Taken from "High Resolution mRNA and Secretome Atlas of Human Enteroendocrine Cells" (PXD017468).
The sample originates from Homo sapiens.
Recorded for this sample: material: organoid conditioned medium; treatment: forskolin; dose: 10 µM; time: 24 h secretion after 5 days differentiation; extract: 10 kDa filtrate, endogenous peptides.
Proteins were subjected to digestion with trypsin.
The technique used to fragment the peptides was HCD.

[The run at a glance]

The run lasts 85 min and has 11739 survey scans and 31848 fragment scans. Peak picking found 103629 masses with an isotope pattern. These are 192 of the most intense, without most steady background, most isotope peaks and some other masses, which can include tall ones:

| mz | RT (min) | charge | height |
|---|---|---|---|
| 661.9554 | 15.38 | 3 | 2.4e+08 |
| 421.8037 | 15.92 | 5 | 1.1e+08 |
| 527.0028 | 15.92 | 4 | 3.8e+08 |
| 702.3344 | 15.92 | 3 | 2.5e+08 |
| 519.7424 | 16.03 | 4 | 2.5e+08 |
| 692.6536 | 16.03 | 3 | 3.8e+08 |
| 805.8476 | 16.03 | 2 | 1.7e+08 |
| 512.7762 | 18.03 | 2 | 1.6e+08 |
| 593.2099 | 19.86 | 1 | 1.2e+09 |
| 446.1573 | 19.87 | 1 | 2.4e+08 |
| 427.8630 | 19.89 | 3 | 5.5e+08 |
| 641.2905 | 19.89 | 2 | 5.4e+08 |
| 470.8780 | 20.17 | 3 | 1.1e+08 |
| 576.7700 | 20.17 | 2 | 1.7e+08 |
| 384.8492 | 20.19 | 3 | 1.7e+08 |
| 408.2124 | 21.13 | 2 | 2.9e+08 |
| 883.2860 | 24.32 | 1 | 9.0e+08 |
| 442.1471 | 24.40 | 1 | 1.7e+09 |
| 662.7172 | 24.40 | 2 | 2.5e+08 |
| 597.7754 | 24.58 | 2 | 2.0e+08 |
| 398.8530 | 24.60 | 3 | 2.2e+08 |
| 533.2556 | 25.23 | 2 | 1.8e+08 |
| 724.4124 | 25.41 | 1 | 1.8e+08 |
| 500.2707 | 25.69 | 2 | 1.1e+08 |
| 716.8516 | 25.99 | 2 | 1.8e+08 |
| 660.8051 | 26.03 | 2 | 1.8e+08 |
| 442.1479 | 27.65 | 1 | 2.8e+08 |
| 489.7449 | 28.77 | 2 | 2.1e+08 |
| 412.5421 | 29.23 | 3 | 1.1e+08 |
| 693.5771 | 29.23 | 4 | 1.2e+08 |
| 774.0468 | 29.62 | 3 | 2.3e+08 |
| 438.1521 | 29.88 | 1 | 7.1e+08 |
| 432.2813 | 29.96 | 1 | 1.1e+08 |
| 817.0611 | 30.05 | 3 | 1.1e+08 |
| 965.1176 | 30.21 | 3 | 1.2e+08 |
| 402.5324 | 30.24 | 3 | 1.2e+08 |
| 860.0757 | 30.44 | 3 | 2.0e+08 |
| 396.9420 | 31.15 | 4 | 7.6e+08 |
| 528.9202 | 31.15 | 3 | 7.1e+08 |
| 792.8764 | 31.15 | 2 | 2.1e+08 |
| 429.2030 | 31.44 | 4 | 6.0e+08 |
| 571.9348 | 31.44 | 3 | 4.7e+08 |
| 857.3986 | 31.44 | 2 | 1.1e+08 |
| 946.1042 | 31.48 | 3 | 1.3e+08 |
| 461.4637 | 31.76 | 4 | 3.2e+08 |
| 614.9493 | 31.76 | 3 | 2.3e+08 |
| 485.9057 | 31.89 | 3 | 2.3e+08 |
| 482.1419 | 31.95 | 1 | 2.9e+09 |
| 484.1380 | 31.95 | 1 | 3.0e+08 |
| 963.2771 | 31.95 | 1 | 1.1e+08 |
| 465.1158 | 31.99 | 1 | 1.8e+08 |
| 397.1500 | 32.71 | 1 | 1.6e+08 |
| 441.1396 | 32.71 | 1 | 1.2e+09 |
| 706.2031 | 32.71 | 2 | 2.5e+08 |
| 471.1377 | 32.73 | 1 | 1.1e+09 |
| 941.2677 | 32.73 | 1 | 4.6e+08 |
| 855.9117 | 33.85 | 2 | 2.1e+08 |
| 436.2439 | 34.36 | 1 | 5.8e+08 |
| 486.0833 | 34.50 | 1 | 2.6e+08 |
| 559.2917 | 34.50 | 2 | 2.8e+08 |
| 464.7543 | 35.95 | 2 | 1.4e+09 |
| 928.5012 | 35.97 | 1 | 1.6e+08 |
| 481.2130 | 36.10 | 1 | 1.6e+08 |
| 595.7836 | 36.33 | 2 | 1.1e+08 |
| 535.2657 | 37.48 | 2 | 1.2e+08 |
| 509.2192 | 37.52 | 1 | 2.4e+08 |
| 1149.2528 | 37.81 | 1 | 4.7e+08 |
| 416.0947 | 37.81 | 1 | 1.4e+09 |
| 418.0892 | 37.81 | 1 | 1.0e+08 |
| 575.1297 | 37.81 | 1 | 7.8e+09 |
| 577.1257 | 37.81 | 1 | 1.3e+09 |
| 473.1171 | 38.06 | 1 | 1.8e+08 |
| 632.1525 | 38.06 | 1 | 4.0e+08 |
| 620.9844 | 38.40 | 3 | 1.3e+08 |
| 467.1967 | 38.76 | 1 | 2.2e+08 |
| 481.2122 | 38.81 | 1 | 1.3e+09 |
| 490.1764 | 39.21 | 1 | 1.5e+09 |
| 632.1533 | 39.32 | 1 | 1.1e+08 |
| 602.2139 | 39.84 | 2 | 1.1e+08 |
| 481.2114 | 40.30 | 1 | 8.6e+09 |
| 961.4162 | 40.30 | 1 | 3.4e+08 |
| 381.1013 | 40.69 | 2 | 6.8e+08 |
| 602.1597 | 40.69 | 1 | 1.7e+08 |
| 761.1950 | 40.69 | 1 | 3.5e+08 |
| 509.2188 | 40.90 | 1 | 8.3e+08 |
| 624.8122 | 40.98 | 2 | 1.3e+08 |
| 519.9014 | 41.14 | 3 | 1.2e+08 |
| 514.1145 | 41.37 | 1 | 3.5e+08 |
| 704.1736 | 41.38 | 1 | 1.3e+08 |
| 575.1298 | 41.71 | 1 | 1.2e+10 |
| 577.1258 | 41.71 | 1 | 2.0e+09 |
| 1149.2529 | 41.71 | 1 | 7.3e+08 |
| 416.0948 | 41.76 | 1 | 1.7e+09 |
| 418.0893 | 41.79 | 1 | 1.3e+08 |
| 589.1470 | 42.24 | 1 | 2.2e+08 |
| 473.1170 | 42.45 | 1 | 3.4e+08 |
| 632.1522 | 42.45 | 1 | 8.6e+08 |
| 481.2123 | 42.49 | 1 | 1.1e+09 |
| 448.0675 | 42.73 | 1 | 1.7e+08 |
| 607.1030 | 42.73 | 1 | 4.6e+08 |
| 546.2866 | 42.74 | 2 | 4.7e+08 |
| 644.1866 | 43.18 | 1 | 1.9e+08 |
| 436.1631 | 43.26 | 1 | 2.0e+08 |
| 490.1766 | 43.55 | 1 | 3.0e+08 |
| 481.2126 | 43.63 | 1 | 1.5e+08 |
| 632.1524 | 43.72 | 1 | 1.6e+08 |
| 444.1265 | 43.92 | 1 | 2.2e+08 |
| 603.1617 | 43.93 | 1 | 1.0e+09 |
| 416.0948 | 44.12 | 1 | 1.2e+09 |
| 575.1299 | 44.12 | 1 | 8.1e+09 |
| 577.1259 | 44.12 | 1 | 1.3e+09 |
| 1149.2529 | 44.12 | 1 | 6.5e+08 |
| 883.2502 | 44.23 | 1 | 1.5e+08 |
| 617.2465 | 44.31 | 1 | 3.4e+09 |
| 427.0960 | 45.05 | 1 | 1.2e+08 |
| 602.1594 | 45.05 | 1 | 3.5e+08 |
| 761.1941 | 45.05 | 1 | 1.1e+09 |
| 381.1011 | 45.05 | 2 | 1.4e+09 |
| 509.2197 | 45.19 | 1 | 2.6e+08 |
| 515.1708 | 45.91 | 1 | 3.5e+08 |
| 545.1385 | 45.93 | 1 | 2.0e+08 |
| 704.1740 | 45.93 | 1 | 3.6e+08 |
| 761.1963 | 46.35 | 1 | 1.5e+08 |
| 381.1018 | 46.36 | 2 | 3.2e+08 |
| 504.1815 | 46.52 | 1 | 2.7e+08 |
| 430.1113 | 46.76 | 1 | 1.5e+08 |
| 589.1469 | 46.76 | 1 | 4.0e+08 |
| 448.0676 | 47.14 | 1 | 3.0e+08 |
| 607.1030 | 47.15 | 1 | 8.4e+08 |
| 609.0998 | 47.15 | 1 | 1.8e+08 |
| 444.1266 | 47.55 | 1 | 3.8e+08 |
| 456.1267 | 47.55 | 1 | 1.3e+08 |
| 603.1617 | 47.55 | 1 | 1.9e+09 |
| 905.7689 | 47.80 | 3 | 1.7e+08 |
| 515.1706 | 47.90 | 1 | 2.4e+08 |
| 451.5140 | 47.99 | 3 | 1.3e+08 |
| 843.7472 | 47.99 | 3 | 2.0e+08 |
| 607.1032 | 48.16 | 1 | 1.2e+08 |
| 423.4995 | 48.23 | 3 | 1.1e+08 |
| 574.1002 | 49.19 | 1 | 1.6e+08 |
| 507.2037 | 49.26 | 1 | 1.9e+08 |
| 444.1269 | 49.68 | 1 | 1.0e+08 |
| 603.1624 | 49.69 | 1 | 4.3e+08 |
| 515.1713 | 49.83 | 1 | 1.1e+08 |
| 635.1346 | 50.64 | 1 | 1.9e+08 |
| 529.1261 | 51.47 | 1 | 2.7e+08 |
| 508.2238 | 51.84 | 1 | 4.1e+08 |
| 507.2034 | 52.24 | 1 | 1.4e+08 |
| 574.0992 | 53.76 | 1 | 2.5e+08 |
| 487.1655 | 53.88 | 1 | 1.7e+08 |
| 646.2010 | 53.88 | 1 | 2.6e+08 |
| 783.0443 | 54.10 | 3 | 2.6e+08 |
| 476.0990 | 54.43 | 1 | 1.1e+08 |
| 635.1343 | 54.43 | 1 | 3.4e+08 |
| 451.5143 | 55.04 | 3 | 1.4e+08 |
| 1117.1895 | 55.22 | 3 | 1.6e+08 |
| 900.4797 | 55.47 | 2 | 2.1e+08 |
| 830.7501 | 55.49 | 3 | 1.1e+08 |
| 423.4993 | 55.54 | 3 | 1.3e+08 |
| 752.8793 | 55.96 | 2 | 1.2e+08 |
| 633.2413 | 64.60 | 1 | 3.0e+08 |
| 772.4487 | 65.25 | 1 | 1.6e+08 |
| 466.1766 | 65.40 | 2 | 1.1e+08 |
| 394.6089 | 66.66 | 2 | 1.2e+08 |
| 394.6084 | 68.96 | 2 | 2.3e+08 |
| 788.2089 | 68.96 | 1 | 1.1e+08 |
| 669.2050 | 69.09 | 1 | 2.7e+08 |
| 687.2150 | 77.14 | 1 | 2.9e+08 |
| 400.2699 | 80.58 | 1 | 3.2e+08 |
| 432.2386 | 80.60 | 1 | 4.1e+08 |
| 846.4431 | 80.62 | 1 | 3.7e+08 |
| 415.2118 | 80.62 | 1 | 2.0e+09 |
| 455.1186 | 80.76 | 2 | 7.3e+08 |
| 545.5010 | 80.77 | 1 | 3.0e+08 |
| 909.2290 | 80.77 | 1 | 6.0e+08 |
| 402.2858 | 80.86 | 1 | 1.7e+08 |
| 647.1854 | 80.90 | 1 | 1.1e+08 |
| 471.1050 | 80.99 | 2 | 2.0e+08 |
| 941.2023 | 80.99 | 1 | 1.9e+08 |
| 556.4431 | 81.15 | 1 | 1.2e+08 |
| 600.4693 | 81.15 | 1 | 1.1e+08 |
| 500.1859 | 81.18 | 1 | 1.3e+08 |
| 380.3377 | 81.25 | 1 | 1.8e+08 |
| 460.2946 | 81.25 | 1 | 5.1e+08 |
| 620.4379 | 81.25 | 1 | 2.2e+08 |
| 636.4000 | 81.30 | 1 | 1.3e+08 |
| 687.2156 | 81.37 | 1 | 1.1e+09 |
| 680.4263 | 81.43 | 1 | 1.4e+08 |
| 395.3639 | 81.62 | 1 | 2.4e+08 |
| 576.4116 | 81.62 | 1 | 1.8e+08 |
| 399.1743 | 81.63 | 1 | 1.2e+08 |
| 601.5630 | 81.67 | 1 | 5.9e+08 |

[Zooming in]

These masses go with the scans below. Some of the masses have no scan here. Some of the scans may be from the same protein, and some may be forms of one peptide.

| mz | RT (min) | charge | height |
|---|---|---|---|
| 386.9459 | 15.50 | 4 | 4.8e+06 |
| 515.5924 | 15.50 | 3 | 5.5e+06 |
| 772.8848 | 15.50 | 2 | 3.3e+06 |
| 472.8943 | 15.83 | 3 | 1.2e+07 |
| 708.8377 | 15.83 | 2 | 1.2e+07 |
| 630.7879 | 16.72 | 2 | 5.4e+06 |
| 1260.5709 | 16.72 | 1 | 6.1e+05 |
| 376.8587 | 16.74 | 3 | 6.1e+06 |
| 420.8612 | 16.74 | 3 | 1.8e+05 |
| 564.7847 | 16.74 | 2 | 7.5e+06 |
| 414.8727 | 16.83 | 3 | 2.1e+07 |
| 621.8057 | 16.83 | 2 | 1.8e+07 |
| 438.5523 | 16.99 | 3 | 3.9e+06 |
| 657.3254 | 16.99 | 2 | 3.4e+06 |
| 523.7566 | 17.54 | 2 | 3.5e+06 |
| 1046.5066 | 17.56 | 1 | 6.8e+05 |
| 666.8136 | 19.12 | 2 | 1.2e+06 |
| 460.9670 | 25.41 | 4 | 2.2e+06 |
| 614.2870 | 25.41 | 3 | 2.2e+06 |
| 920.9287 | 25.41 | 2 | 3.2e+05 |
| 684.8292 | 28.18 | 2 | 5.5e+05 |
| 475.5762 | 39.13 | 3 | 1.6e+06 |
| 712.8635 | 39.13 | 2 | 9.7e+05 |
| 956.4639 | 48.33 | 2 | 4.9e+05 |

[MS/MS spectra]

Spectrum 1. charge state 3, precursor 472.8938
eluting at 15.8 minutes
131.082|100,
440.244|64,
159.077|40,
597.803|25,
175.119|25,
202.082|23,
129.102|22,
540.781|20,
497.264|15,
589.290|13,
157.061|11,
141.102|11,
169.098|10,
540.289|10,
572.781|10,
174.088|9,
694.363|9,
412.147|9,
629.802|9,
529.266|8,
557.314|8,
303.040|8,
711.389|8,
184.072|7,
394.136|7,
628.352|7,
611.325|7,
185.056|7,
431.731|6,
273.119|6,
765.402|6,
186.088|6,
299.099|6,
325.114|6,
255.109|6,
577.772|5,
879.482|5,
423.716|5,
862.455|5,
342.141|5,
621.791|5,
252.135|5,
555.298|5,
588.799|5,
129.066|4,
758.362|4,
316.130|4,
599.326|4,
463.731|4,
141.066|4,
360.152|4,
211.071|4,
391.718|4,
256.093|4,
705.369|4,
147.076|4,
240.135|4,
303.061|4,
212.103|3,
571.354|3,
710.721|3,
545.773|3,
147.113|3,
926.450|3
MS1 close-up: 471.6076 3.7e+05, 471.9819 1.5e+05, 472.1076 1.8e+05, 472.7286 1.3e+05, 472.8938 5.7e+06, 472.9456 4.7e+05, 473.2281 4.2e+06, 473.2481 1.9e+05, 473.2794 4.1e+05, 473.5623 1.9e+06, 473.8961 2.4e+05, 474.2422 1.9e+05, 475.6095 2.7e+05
Matches: {"SANSNPAM(+15.99)APRER": "99%"}
Protein: Somatostatin (SST, P61278)
Assignments:
  175.119 y1
  557.314 y4
  628.352 y5
  423.716 y7^2
  529.266 y9^2
  572.781 y10^2
  629.802 y11^2
  159.077 b2
  273.119 b3
  360.152 b4
  540.289 y4-17
  611.325 y5-17
  711.389 y6-64
  758.362 y6-17
  391.718 y7-64^2
  879.482 y8-64
  926.450 y8-17
  463.731 y8-17^2
  497.264 y9-64^2
  540.781 y10-64^2
  597.803 y11-64^2
  141.066 b2-18
  255.109 b3-18
  256.093 b3-17
  342.141 b4-18
  131.082 a2
  141.102 internal-PA-28
  169.098 internal-PA
  174.088 internal-NS-28
  184.072 internal-NS-18
  186.088 internal-AN
  202.082 internal-NS
  212.103 internal-NP
  316.130 internal-PAM(+15.99)

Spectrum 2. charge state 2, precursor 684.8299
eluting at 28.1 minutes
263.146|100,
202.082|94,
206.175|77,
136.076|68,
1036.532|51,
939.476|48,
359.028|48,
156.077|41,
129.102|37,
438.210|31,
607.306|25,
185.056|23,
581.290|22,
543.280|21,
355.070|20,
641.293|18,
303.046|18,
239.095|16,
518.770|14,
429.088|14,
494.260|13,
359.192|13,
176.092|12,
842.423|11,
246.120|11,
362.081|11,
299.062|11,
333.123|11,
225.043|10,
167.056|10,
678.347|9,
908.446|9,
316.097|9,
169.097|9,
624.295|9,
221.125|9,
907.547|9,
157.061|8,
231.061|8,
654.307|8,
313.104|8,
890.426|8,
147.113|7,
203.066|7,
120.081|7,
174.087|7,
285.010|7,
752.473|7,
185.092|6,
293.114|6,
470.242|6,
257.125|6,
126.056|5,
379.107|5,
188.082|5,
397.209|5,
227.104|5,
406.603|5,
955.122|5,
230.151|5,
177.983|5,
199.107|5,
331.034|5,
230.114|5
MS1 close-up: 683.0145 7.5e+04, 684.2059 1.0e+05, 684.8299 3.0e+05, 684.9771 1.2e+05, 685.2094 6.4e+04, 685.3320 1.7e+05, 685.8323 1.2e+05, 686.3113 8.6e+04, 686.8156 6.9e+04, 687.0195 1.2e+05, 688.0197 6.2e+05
Matches: {"SNMPPGIEPSPDK": "99%"}
Protein: Catalase (CAT, P00432, Bos taurus), a common contaminant
Assignments:
  147.113 y1
  359.192 y3
  543.280 y5
  842.423 y8
  939.476 y9
  470.242 y9^2
  1036.532 y10
  518.770 y10^2
  202.082 b2
  333.123 b3
  129.102 y1-18
  654.307 y6-18
  185.056 b2-17
  316.097 b3-17
  174.087 a2
  397.209 internal-PGIE
  494.260 internal-PPGIE
  581.290 internal-PGIEPS

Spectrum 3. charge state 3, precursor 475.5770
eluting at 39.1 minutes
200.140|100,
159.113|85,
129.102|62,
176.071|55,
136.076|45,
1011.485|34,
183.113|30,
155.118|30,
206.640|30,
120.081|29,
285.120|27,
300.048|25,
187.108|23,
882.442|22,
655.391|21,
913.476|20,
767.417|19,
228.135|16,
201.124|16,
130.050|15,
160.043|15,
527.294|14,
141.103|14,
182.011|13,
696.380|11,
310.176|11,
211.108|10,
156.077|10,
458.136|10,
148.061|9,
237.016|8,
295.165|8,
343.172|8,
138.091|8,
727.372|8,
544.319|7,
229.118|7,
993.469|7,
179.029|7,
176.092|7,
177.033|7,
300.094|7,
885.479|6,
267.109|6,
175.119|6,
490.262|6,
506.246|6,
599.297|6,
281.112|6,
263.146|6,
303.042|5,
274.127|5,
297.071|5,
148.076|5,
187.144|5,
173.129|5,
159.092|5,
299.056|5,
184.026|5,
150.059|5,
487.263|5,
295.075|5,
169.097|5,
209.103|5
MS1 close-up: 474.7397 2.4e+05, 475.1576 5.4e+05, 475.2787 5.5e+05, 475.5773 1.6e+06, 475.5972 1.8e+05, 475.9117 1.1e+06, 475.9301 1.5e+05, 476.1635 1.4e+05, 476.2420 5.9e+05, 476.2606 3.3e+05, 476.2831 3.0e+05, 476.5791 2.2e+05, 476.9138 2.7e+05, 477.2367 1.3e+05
Matches: {"NLSVEDAARLAHE": "99%"}
Protein: Catalase (CAT, P00432, Bos taurus), a common contaminant
Assignments:
  148.061 y1
  285.120 y2
  696.380 y6
  767.417 y7
  882.442 y8
  1011.485 y9
  506.246 y9^2
  599.297 y11^2
  228.135 b2
  130.050 y1-18
  267.109 y2-18
  993.469 y9-18
  211.108 b2-17
  200.140 a2

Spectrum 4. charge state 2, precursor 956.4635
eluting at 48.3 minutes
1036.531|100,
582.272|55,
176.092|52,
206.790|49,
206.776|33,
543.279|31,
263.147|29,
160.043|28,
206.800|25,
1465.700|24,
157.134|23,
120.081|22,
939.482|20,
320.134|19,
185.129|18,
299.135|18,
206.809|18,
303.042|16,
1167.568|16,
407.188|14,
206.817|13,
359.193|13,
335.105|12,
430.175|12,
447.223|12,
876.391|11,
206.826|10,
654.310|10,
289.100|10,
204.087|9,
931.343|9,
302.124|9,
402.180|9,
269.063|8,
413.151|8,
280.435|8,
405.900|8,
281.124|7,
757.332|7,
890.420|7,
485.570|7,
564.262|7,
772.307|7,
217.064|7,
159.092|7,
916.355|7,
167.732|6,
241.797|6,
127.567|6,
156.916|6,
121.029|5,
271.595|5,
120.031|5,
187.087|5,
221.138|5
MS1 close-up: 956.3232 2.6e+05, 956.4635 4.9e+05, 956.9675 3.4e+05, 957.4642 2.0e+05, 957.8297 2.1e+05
Relative to scan 2, the neutral mass is about 543.27 Da heavier. The peaks in common include scan 2's y3, y5, y9 and y10. Shifted by that mass: scan 2's b3 to 876.391 (b8 here).
Matches: {"LAFDPSNMPPGIEPSPDK": "90%"}
Protein: Catalase (CAT, P00432, Bos taurus), a common contaminant
Assignments:
  359.193 y3
  543.279 y5
  939.482 y9
  1036.531 y10
  1167.568 y11
  1465.700 y14
  185.129 b2
  447.223 b4
  876.391 b8
  654.310 y6-18
  157.134 a2
  281.124 internal-PSN-18
  299.135 internal-PSN
  430.175 internal-PSNM
  120.081 immonium F

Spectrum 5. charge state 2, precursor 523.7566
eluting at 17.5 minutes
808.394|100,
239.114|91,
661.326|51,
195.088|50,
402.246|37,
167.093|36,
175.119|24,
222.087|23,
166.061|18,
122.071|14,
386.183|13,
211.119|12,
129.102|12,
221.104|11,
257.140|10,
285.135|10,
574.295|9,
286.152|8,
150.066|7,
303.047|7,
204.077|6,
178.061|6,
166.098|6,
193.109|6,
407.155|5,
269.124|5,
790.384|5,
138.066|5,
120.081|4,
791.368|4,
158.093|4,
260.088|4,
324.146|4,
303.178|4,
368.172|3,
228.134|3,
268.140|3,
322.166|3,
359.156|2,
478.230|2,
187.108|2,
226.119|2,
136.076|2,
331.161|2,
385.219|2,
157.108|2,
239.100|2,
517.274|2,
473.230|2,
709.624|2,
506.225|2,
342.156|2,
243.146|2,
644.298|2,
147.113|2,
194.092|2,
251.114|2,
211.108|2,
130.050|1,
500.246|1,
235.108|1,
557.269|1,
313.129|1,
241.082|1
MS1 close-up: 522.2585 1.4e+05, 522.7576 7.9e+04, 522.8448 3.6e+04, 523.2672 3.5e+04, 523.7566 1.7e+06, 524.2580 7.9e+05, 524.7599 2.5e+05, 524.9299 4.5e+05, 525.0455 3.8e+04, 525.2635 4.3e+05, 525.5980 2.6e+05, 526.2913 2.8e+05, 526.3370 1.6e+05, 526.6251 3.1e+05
Matches: {"THFSGDVQR": "99%"}
Protein: Catalase (CAT, P00432, Bos taurus), a common contaminant
Assignments:
  175.119 y1
  303.178 y2
  402.246 y3
  517.274 y4
  574.295 y5
  661.326 y6
  808.394 y7
  473.230 y8^2
  239.114 b2
  386.183 b3
  157.108 y1-18
  158.093 y1-17
  286.152 y2-17
  385.219 y3-17
  500.246 y4-17
  557.269 y5-17
  644.298 y6-17
  790.384 y7-18
  791.368 y7-17
  221.104 b2-18
  368.172 b3-18
  211.119 a2
  228.134 internal-VQ
  235.108 internal-FS
  257.140 internal-HF-28
  260.088 internal-SGD
  285.135 internal-HF
  359.156 internal-SGDV
  407.155 internal-FSGD
  120.081 immonium F

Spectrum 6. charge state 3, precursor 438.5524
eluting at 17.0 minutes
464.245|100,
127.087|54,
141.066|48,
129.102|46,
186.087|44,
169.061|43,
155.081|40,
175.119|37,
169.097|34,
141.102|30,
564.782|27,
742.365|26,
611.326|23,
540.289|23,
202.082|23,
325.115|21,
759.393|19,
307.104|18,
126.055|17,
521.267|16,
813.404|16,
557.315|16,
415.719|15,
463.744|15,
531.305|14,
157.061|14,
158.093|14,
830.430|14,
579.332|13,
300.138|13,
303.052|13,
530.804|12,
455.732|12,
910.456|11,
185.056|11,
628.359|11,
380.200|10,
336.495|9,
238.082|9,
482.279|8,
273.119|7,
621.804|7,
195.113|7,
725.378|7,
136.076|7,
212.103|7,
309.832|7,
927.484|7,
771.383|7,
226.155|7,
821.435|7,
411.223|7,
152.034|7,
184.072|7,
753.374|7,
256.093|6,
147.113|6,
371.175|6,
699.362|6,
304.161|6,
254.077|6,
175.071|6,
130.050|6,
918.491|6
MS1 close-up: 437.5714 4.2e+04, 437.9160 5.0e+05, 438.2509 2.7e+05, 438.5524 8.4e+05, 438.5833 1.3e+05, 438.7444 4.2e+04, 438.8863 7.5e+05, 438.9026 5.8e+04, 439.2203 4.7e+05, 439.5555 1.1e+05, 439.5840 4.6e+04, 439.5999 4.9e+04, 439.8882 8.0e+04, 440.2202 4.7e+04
Relative to scan 1, the neutral mass is about 103.02 Da lighter. Recurring here: scan 1's y1, y4 and y5. Moved by the same mass, divided by the ion's charge: scan 1's y10^2 to 521.267 (y9^2 here).
Matches: {"ANSNPAMAPRER": "99%"}
Protein: Somatostatin (SST, P61278)
Assignments:
  175.119 y1
  304.161 y2
  557.315 y4
  628.359 y5
  759.393 y6
  380.200 y6^2
  830.430 y7
  415.719 y7^2
  927.484 y8
  464.245 y8^2
  521.267 y9^2
  564.782 y10^2
  621.804 y11^2
  186.087 b2
  273.119 b3
  540.289 y4-17
  611.326 y5-17
  742.365 y6-17
  813.404 y7-17
  910.456 y8-17
  455.732 y8-17^2
  169.061 b2-17
  256.093 b3-17
  158.093 a2
  141.102 internal-PA-28
  169.097 internal-PA
  184.072 internal-NS-18
  202.082 internal-NS
  212.103 internal-NP
  300.138 internal-PAM
  371.175 internal-PAMA

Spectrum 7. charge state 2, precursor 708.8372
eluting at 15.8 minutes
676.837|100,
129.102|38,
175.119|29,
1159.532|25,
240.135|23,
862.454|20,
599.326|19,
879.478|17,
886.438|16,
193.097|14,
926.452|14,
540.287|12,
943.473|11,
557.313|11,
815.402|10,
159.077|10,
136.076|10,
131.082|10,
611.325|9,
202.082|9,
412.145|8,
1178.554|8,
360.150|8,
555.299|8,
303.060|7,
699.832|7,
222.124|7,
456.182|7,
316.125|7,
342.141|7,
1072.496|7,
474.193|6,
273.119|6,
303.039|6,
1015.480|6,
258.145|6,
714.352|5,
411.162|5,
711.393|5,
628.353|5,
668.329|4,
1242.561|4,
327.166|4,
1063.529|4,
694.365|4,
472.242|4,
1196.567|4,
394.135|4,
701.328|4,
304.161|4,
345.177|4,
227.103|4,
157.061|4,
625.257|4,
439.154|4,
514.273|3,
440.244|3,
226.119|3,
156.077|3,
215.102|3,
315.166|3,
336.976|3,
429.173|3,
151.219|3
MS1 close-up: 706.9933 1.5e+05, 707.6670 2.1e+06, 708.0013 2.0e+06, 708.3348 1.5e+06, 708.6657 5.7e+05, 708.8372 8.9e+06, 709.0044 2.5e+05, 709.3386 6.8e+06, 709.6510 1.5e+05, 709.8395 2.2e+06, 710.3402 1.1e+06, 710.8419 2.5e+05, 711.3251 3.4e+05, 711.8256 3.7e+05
The same neutral mass as scan 1, at another charge and at about the same time. Shared peaks include scan 1's b2, b3, b4, y1, y4 and y5.
Matches: {"SANSNPAM(+15.99)APRER": "99%"}
Protein: Somatostatin (SST, P61278)
Assignments:
  175.119 y1
  304.161 y2
  557.313 y4
  628.353 y5
  943.473 y8
  472.242 y8^2
  159.077 b2
  273.119 b3
  360.150 b4
  474.193 b5
  1242.561 b12
  540.287 y4-17
  611.325 y5-17
  711.393 y6-64
  879.478 y8-64
  926.452 y8-17
  440.244 y8-64^2
  342.141 b4-18
  456.182 b5-18
  625.257 b7-17
  1178.554 b12-64
  131.082 a2
  676.837 precursor-64^2
  699.832 precursor-18^2
  316.125 internal-NSN

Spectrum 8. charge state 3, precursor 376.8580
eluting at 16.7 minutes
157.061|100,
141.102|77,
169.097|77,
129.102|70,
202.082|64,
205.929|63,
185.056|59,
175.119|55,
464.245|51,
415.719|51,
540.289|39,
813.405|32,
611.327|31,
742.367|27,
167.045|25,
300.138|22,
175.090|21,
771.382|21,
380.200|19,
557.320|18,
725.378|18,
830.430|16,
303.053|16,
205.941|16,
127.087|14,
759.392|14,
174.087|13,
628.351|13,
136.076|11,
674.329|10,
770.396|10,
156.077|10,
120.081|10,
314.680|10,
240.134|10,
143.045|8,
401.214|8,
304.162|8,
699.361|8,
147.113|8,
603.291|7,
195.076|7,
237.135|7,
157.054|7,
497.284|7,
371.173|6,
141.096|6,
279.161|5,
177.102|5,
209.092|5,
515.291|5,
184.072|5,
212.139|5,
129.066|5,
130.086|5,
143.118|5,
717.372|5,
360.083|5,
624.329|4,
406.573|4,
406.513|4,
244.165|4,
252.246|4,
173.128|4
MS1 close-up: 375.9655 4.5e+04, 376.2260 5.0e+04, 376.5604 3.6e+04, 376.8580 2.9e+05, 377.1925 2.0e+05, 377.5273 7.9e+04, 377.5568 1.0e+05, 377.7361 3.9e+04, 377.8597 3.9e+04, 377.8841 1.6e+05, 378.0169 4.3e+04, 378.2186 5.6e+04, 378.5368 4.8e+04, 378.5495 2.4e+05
Relative to scan 6, the neutral mass is about 185.08 Da lighter. Shared peaks include scan 6's y2, y4, y5, y6, y6^2, y7, y7^2 and y8^2.
Matches: {"SNPAMAPRER": "99%"}
Protein: Somatostatin (SST, P61278)
Assignments:
  175.119 y1
  304.162 y2
  557.320 y4
  279.161 y4^2
  628.351 y5
  314.680 y5^2
  759.392 y6
  380.200 y6^2
  830.430 y7
  415.719 y7^2
  464.245 y8^2
  202.082 b2
  540.289 y4-17
  611.327 y5-17
  742.367 y6-17
  813.405 y7-17
  184.072 b2-18
  185.056 b2-17
  174.087 a2
  141.102 internal-PA-28
  169.097 internal-PA
  300.138 internal-PAM
  371.173 internal-PAMA
  624.329 internal-PAMAPR

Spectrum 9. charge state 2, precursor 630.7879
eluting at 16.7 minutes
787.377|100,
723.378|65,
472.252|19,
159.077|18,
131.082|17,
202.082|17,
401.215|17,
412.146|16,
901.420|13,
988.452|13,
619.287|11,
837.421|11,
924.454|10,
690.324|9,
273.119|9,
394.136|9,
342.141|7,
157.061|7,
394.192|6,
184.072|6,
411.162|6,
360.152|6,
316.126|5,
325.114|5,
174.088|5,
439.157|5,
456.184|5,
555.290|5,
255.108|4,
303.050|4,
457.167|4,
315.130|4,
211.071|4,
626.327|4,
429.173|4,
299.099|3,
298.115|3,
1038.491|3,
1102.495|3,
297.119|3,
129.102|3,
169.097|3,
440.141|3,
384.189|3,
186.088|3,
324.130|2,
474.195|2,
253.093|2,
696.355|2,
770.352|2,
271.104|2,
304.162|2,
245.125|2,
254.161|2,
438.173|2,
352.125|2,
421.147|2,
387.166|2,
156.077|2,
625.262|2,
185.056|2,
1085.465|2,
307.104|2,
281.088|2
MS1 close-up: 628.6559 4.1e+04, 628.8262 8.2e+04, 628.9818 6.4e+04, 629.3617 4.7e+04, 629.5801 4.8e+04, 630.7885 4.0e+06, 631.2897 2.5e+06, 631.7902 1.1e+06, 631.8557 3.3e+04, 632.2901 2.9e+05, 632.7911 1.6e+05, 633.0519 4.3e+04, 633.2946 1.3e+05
Relative to scan 1, this peptide measures about 156.10 Da lighter. Recurring here: scan 1's b2, b3 and b4. Moved by the same mass: that scan's y4 to 401.215 (y3 here), y5 to 472.252 (y4 here).
Matches: {"SANSNPAM(+15.99)APRE": "99%"}
Protein: Somatostatin (SST, P61278)
Assignments:
  304.162 y2
  401.215 y3
  472.252 y4
  619.287 y5
  690.324 y6
  787.377 y7
  394.192 y7^2
  901.420 y8
  988.452 y9
  1102.495 y10
  159.077 b2
  273.119 b3
  360.152 b4
  474.195 b5
  384.189 y3-17
  555.290 y5-64
  626.327 y6-64
  723.378 y7-64
  770.352 y7-17
  837.421 y8-64
  924.454 y9-64
  1038.491 y10-64
  1085.465 y10-17
  255.108 b3-18
  342.141 b4-18
  456.184 b5-18
  457.167 b5-17
  625.262 b7-17
  131.082 a2
  245.125 a3
  169.097 internal-PA
  174.088 internal-NS-28
  184.072 internal-NS-18
  186.088 internal-AN
  202.082 internal-NS
  254.161 internal-PR
  298.115 internal-NSN-18
  316.126 internal-NSN
  387.166 internal-ANSN

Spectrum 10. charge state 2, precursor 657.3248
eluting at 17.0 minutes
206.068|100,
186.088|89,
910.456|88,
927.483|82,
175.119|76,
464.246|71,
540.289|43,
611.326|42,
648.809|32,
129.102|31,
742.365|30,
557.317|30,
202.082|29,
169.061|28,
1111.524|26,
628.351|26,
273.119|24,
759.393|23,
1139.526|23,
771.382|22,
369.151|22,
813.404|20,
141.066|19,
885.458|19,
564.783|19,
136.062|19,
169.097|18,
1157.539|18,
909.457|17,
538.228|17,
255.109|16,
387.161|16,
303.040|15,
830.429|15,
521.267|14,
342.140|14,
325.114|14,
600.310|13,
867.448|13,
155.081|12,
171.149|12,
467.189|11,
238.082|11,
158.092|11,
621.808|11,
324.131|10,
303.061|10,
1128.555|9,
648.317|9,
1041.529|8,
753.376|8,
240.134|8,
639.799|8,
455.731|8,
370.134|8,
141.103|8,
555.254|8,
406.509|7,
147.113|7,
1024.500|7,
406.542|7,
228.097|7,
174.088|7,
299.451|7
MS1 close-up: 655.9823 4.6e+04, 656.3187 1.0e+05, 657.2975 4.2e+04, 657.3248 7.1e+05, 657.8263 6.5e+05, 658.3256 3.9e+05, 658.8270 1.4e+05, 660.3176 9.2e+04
Same neutral mass as scan 6, at another charge and at about the same time. Recurring here: that scan's y5, y6, y7, y8, y8^2, y9^2, y10^2 and y11^2.
Matches: {"ANSNPAMAPRER": "99%"}
Protein: Somatostatin (SST, P61278)
Assignments:
  175.119 y1
  557.317 y4
  628.351 y5
  759.393 y6
  830.429 y7
  927.483 y8
  464.246 y8^2
  1041.529 y9
  521.267 y9^2
  1128.555 y10
  564.783 y10^2
  621.808 y11^2
  186.088 b2
  273.119 b3
  387.161 b4
  555.254 b6
  1139.526 b11
  540.289 y4-17
  611.326 y5-17
  742.365 y6-17
  813.404 y7-17
  910.456 y8-17
  455.731 y8-17^2
  1024.500 y9-17
  1111.524 y10-17
  169.061 b2-17
  255.109 b3-18
  369.151 b4-18
  370.134 b4-17
  467.189 b5-17
  538.228 b6-17
  158.092 a2
  648.317 precursor-18^2
  648.809 precursor-17^2
  141.103 internal-PA-28
  169.097 internal-PA
  174.088 internal-NS-28
  202.082 internal-NS

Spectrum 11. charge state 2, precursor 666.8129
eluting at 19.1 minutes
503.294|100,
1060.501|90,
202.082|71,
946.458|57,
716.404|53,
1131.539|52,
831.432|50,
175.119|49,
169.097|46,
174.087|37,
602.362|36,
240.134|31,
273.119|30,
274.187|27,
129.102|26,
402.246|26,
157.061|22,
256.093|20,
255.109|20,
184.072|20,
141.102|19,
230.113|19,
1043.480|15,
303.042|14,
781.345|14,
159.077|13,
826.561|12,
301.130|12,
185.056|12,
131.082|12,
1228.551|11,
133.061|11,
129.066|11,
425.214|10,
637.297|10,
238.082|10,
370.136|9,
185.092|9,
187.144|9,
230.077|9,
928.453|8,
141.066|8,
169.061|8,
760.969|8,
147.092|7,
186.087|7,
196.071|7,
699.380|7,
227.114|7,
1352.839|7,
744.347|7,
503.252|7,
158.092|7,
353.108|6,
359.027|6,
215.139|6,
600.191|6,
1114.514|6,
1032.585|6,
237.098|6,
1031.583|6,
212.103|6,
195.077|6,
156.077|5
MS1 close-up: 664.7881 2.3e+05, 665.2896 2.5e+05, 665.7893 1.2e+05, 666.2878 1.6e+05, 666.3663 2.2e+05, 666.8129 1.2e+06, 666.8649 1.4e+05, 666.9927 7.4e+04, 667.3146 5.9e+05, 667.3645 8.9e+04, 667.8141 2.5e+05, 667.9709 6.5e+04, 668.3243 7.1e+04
Matches: {"NSANDDNVTQVR": "99%"}
Protein: Catalase (CAT, P00432, Bos taurus), a common contaminant
Assignments:
  175.119 y1
  274.187 y2
  402.246 y3
  503.294 y4
  602.362 y5
  716.404 y6
  831.432 y7
  946.458 y8
  1060.501 y9
  1131.539 y10
  202.082 b2
  273.119 b3
  158.092 y1-17
  699.380 y6-17
  928.453 y8-18
  1043.480 y9-17
  1114.514 y10-17
  184.072 b2-18
  185.056 b2-17
  255.109 b3-18
  256.093 b3-17
  370.136 b4-17
  600.191 b6-17
  174.087 a2
  131.082 internal-SA-28
  141.066 internal-SA-18
  159.077 internal-SA
  186.087 internal-AN
  212.103 internal-TQ-18
  230.077 internal-ND
  230.113 internal-TQ

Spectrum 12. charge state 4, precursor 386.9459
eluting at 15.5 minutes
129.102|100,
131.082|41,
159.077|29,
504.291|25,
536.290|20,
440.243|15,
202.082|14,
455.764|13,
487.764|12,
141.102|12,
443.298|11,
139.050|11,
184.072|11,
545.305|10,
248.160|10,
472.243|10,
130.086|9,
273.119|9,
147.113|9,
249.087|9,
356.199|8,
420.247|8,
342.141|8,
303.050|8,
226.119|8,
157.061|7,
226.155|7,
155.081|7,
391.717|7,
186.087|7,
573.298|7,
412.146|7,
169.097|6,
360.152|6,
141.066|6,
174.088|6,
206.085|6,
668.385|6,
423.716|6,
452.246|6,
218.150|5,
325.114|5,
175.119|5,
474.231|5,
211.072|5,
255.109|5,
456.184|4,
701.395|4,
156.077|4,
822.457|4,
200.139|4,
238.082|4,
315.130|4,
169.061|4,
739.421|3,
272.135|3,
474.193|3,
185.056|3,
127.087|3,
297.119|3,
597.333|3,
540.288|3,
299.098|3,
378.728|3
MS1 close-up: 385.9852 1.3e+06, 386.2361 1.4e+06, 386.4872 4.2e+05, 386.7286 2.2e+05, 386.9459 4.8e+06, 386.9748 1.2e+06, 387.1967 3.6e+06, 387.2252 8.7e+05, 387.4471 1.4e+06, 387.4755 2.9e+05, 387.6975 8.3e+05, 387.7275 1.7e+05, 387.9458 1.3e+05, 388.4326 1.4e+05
Compared with scan 7, this peptide measures about 128.09 Da heavier. Shared peaks include that scan's b2, b3, b4 and b5. Moved by the same mass, divided by the ion's charge: scan 7's y8^2 to 536.290 (y9^2 here).
Matches: {"SANSNPAM(+15.99)APRERK": "99%"}
Protein: Somatostatin (SST, P61278)
Assignments:
  147.113 y1
  378.728 y6^2
  452.246 y7^2
  487.764 y8^2
  536.290 y9^2
  159.077 b2
  273.119 b3
  360.152 b4
  474.193 b5
  129.102 y1-18
  130.086 y1-17
  668.385 y5-17
  739.421 y6-17
  420.247 y7-64^2
  455.764 y8-64^2
  504.291 y9-64^2
  141.066 b2-18
  255.109 b3-18
  342.141 b4-18
  456.184 b5-18
  131.082 a2

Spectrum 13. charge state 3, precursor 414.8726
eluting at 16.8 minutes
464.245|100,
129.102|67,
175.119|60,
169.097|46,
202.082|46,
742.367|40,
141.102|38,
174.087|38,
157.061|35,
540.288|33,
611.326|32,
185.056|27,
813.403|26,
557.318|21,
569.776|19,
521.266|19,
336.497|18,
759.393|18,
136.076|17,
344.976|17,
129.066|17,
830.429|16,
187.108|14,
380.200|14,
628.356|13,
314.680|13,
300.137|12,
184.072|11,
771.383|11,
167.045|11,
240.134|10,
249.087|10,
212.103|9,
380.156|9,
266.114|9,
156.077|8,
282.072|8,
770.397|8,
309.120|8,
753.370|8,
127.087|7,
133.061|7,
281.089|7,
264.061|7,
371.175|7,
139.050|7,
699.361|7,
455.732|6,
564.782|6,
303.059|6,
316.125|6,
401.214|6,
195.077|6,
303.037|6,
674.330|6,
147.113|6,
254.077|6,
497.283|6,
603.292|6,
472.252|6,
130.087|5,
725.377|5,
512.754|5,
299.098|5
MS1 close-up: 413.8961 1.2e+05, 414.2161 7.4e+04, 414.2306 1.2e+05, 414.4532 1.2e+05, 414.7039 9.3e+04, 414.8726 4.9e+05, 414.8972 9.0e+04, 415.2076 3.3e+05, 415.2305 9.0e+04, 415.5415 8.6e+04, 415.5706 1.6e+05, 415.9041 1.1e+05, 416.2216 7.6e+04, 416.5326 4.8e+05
Against scan 10, this peptide measures about 71.04 Da lighter. Recurring here: that scan's y1, y4, y5, y6, y7, y8^2, y9^2 and y10^2. Shifted by that mass: scan 10's b3 to 202.082 (b2 here), b4 to 316.125 (b3 here).
Matches: {"NSNPAMAPRER": "99%"}
Protein: Somatostatin (SST, P61278)
Assignments:
  175.119 y1
  557.318 y4
  628.356 y5
  314.680 y5^2
  759.393 y6
  380.200 y6^2
  830.429 y7
  464.245 y8^2
  521.266 y9^2
  564.782 y10^2
  202.082 b2
  316.125 b3
  540.288 y4-17
  611.326 y5-17
  742.367 y6-17
  813.403 y7-17
  455.732 y8-17^2
  512.754 y9-17^2
  184.072 b2-18
  185.056 b2-17
  299.098 b3-17
  174.087 a2
  141.102 internal-PA-28
  169.097 internal-PA
  212.103 internal-NP
  300.137 internal-PAM
  371.175 internal-PAMA

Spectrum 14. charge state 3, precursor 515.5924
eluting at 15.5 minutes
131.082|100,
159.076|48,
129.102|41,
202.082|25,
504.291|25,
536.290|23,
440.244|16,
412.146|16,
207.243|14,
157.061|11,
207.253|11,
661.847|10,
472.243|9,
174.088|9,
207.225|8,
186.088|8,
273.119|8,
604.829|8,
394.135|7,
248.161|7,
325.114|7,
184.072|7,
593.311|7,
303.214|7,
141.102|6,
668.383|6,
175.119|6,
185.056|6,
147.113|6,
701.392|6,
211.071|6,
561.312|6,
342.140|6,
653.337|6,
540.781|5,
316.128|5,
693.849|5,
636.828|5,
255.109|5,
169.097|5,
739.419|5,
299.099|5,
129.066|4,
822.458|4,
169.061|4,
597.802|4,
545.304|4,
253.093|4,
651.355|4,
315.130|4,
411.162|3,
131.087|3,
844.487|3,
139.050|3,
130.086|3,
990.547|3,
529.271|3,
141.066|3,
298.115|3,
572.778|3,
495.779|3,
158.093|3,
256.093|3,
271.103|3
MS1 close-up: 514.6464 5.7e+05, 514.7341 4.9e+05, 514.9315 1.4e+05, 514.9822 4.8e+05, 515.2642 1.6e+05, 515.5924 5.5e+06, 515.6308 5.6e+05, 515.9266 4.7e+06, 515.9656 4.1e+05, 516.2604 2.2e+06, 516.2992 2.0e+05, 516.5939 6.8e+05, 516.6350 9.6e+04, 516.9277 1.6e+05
Same neutral mass as scan 12, in a different charge state and at about the same time. Shared peaks include scan 12's b2, b3, y1 and y9^2.
Matches: {"SANSNPAM(+15.99)APRERK": "90%"}
Protein: Somatostatin (SST, P61278)
Assignments:
  147.113 y1
  303.214 y2
  536.290 y9^2
  593.311 y10^2
  636.828 y11^2
  693.849 y12^2
  159.076 b2
  273.119 b3
  129.102 y1-18
  130.086 y1-17
  668.383 y5-17
  739.419 y6-17
  504.291 y9-64^2
  561.312 y10-64^2
  604.829 y11-64^2
  661.847 y12-64^2
  141.066 b2-18
  255.109 b3-18
  256.093 b3-17
  342.140 b4-18
  131.082 a2

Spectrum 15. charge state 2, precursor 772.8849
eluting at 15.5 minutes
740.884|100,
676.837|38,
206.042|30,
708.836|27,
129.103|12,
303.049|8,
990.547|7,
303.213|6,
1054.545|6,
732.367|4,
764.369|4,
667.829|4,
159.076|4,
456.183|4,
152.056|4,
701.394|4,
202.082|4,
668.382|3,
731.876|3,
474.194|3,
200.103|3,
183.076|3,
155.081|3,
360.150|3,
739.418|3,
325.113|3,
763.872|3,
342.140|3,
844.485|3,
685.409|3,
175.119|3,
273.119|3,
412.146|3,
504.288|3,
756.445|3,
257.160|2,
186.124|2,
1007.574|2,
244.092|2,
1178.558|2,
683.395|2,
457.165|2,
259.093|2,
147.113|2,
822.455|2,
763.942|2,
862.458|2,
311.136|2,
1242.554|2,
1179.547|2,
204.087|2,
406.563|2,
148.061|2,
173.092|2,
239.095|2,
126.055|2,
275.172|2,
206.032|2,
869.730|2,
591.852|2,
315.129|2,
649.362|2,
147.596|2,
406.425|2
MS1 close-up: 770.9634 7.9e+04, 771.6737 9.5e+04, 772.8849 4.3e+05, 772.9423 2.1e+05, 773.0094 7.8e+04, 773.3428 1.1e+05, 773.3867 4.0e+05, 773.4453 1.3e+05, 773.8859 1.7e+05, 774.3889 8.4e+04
The same neutral mass as scan 14, in a different charge state and at about the same time. The peaks in common include scan 14's b2, b3, y1 and y2.
Matches: {"SANSNPAM(+15.99)APRERK": "98%"}
Protein: Somatostatin (SST, P61278)
Assignments:
  147.113 y1
  303.213 y2
  685.409 y5
  756.445 y6
  159.076 b2
  273.119 b3
  360.150 b4
  474.194 b5
  1242.554 b12
  129.103 y1-18
  668.382 y5-17
  739.418 y6-17
  1007.574 y9-64
  1054.545 y9-17
  342.140 b4-18
  456.183 b5-18
  457.165 b5-17
  1178.558 b12-64
  740.884 precursor-64^2
  763.872 precursor-18^2
  764.369 precursor-17^2

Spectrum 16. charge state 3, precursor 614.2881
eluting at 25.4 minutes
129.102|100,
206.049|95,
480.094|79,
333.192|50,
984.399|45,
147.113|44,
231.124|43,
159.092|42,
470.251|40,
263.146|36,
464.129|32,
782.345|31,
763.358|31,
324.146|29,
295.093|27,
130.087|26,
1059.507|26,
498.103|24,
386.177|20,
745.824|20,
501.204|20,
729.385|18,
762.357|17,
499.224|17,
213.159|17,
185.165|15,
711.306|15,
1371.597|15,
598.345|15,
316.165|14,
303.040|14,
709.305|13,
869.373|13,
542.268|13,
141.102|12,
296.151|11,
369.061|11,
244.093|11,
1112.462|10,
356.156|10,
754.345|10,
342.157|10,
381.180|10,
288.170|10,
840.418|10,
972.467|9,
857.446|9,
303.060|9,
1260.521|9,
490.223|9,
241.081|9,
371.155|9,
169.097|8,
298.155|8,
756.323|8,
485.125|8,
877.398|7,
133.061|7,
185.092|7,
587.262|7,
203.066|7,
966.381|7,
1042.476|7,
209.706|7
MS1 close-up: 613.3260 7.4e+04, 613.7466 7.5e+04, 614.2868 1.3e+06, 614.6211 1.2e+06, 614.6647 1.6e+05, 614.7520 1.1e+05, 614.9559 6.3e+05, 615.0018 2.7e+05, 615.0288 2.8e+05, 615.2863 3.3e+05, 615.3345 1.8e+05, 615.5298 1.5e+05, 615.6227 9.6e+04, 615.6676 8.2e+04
Matches: {"(+42.01)-ADNRDPASDQMKHWK": "99%"}
Protein: Catalase (CAT, P00432, Bos taurus), a common contaminant
Assignments:
  147.113 y1
  333.192 y2
  470.251 y3
  598.345 y4
  729.385 y5
  857.446 y6
  972.467 y7
  1059.507 y8
  499.224 b4
  711.306 b6
  356.156 b6^2
  782.345 b7
  869.373 b8
  984.399 b9
  1112.462 b10
  1371.597 b12
  129.102 y1-18
  130.087 y1-17
  316.165 y2-17
  840.418 y6-17
  1042.476 y8-17
  966.381 b9-18
  745.824 b13-18^2
  754.345 a7
  371.155 internal-DPAS
  386.177 internal-DNR
  501.204 internal-DNRD
  159.092 immonium W

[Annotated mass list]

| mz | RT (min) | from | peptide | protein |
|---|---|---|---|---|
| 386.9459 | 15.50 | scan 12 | SANSNPAM(+15.99)APRERK | SST |
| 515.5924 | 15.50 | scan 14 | SANSNPAM(+15.99)APRERK | SST |
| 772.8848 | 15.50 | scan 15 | SANSNPAM(+15.99)APRERK | SST |
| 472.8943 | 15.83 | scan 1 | SANSNPAM(+15.99)APRER | SST |
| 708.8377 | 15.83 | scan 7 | SANSNPAM(+15.99)APRER | SST |
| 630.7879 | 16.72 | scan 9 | SANSNPAM(+15.99)APRE | SST |
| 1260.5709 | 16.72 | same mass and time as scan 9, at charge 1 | SANSNPAM(+15.99)APRE | SST |
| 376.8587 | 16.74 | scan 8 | SNPAMAPRER | SST |
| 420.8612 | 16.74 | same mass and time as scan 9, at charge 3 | SANSNPAM(+15.99)APRE | SST |
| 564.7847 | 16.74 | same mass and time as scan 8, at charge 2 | SNPAMAPRER | SST |
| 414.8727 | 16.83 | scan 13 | NSNPAMAPRER | SST |
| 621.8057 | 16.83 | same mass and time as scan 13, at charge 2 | NSNPAMAPRER | SST |
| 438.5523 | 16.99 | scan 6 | ANSNPAMAPRER | SST |
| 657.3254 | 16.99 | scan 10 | ANSNPAMAPRER | SST |
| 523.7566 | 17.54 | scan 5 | THFSGDVQR | CAT of Bos taurus, a contaminant |
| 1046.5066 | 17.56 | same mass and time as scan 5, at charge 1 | THFSGDVQR | CAT of Bos taurus, a contaminant |
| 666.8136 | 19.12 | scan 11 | NSANDDNVTQVR | CAT of Bos taurus, a contaminant |
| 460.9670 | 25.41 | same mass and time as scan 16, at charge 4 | (+42.01)-ADNRDPASDQMKHWK | CAT of Bos taurus, a contaminant |
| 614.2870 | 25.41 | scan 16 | (+42.01)-ADNRDPASDQMKHWK | CAT of Bos taurus, a contaminant |
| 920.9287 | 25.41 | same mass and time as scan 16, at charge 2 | (+42.01)-ADNRDPASDQMKHWK | CAT of Bos taurus, a contaminant |
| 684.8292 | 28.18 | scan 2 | SNMPPGIEPSPDK | CAT of Bos taurus, a contaminant |
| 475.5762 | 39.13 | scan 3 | NLSVEDAARLAHE | CAT of Bos taurus, a contaminant |
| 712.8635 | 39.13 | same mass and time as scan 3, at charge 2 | NLSVEDAARLAHE | CAT of Bos taurus, a contaminant |
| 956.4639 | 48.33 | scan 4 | LAFDPSNMPPGIEPSPDK | CAT of Bos taurus, a contaminant |

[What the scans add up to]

- Scans 1, 6, 7, 8, 9, 10, 12, 13, 14 and 15: 6 peptides of Somatostatin (SST, P61278). These scans cover residues 89-102 of its 116 residues.
- Scans 2, 3, 4, 5, 11 and 16: 6 peptides of Catalase (CAT, P00432, Bos taurus), a common contaminant. These scans cover residues 2-16, 244-256, 332-349, 423-431 and 433-444 of its 527 residues.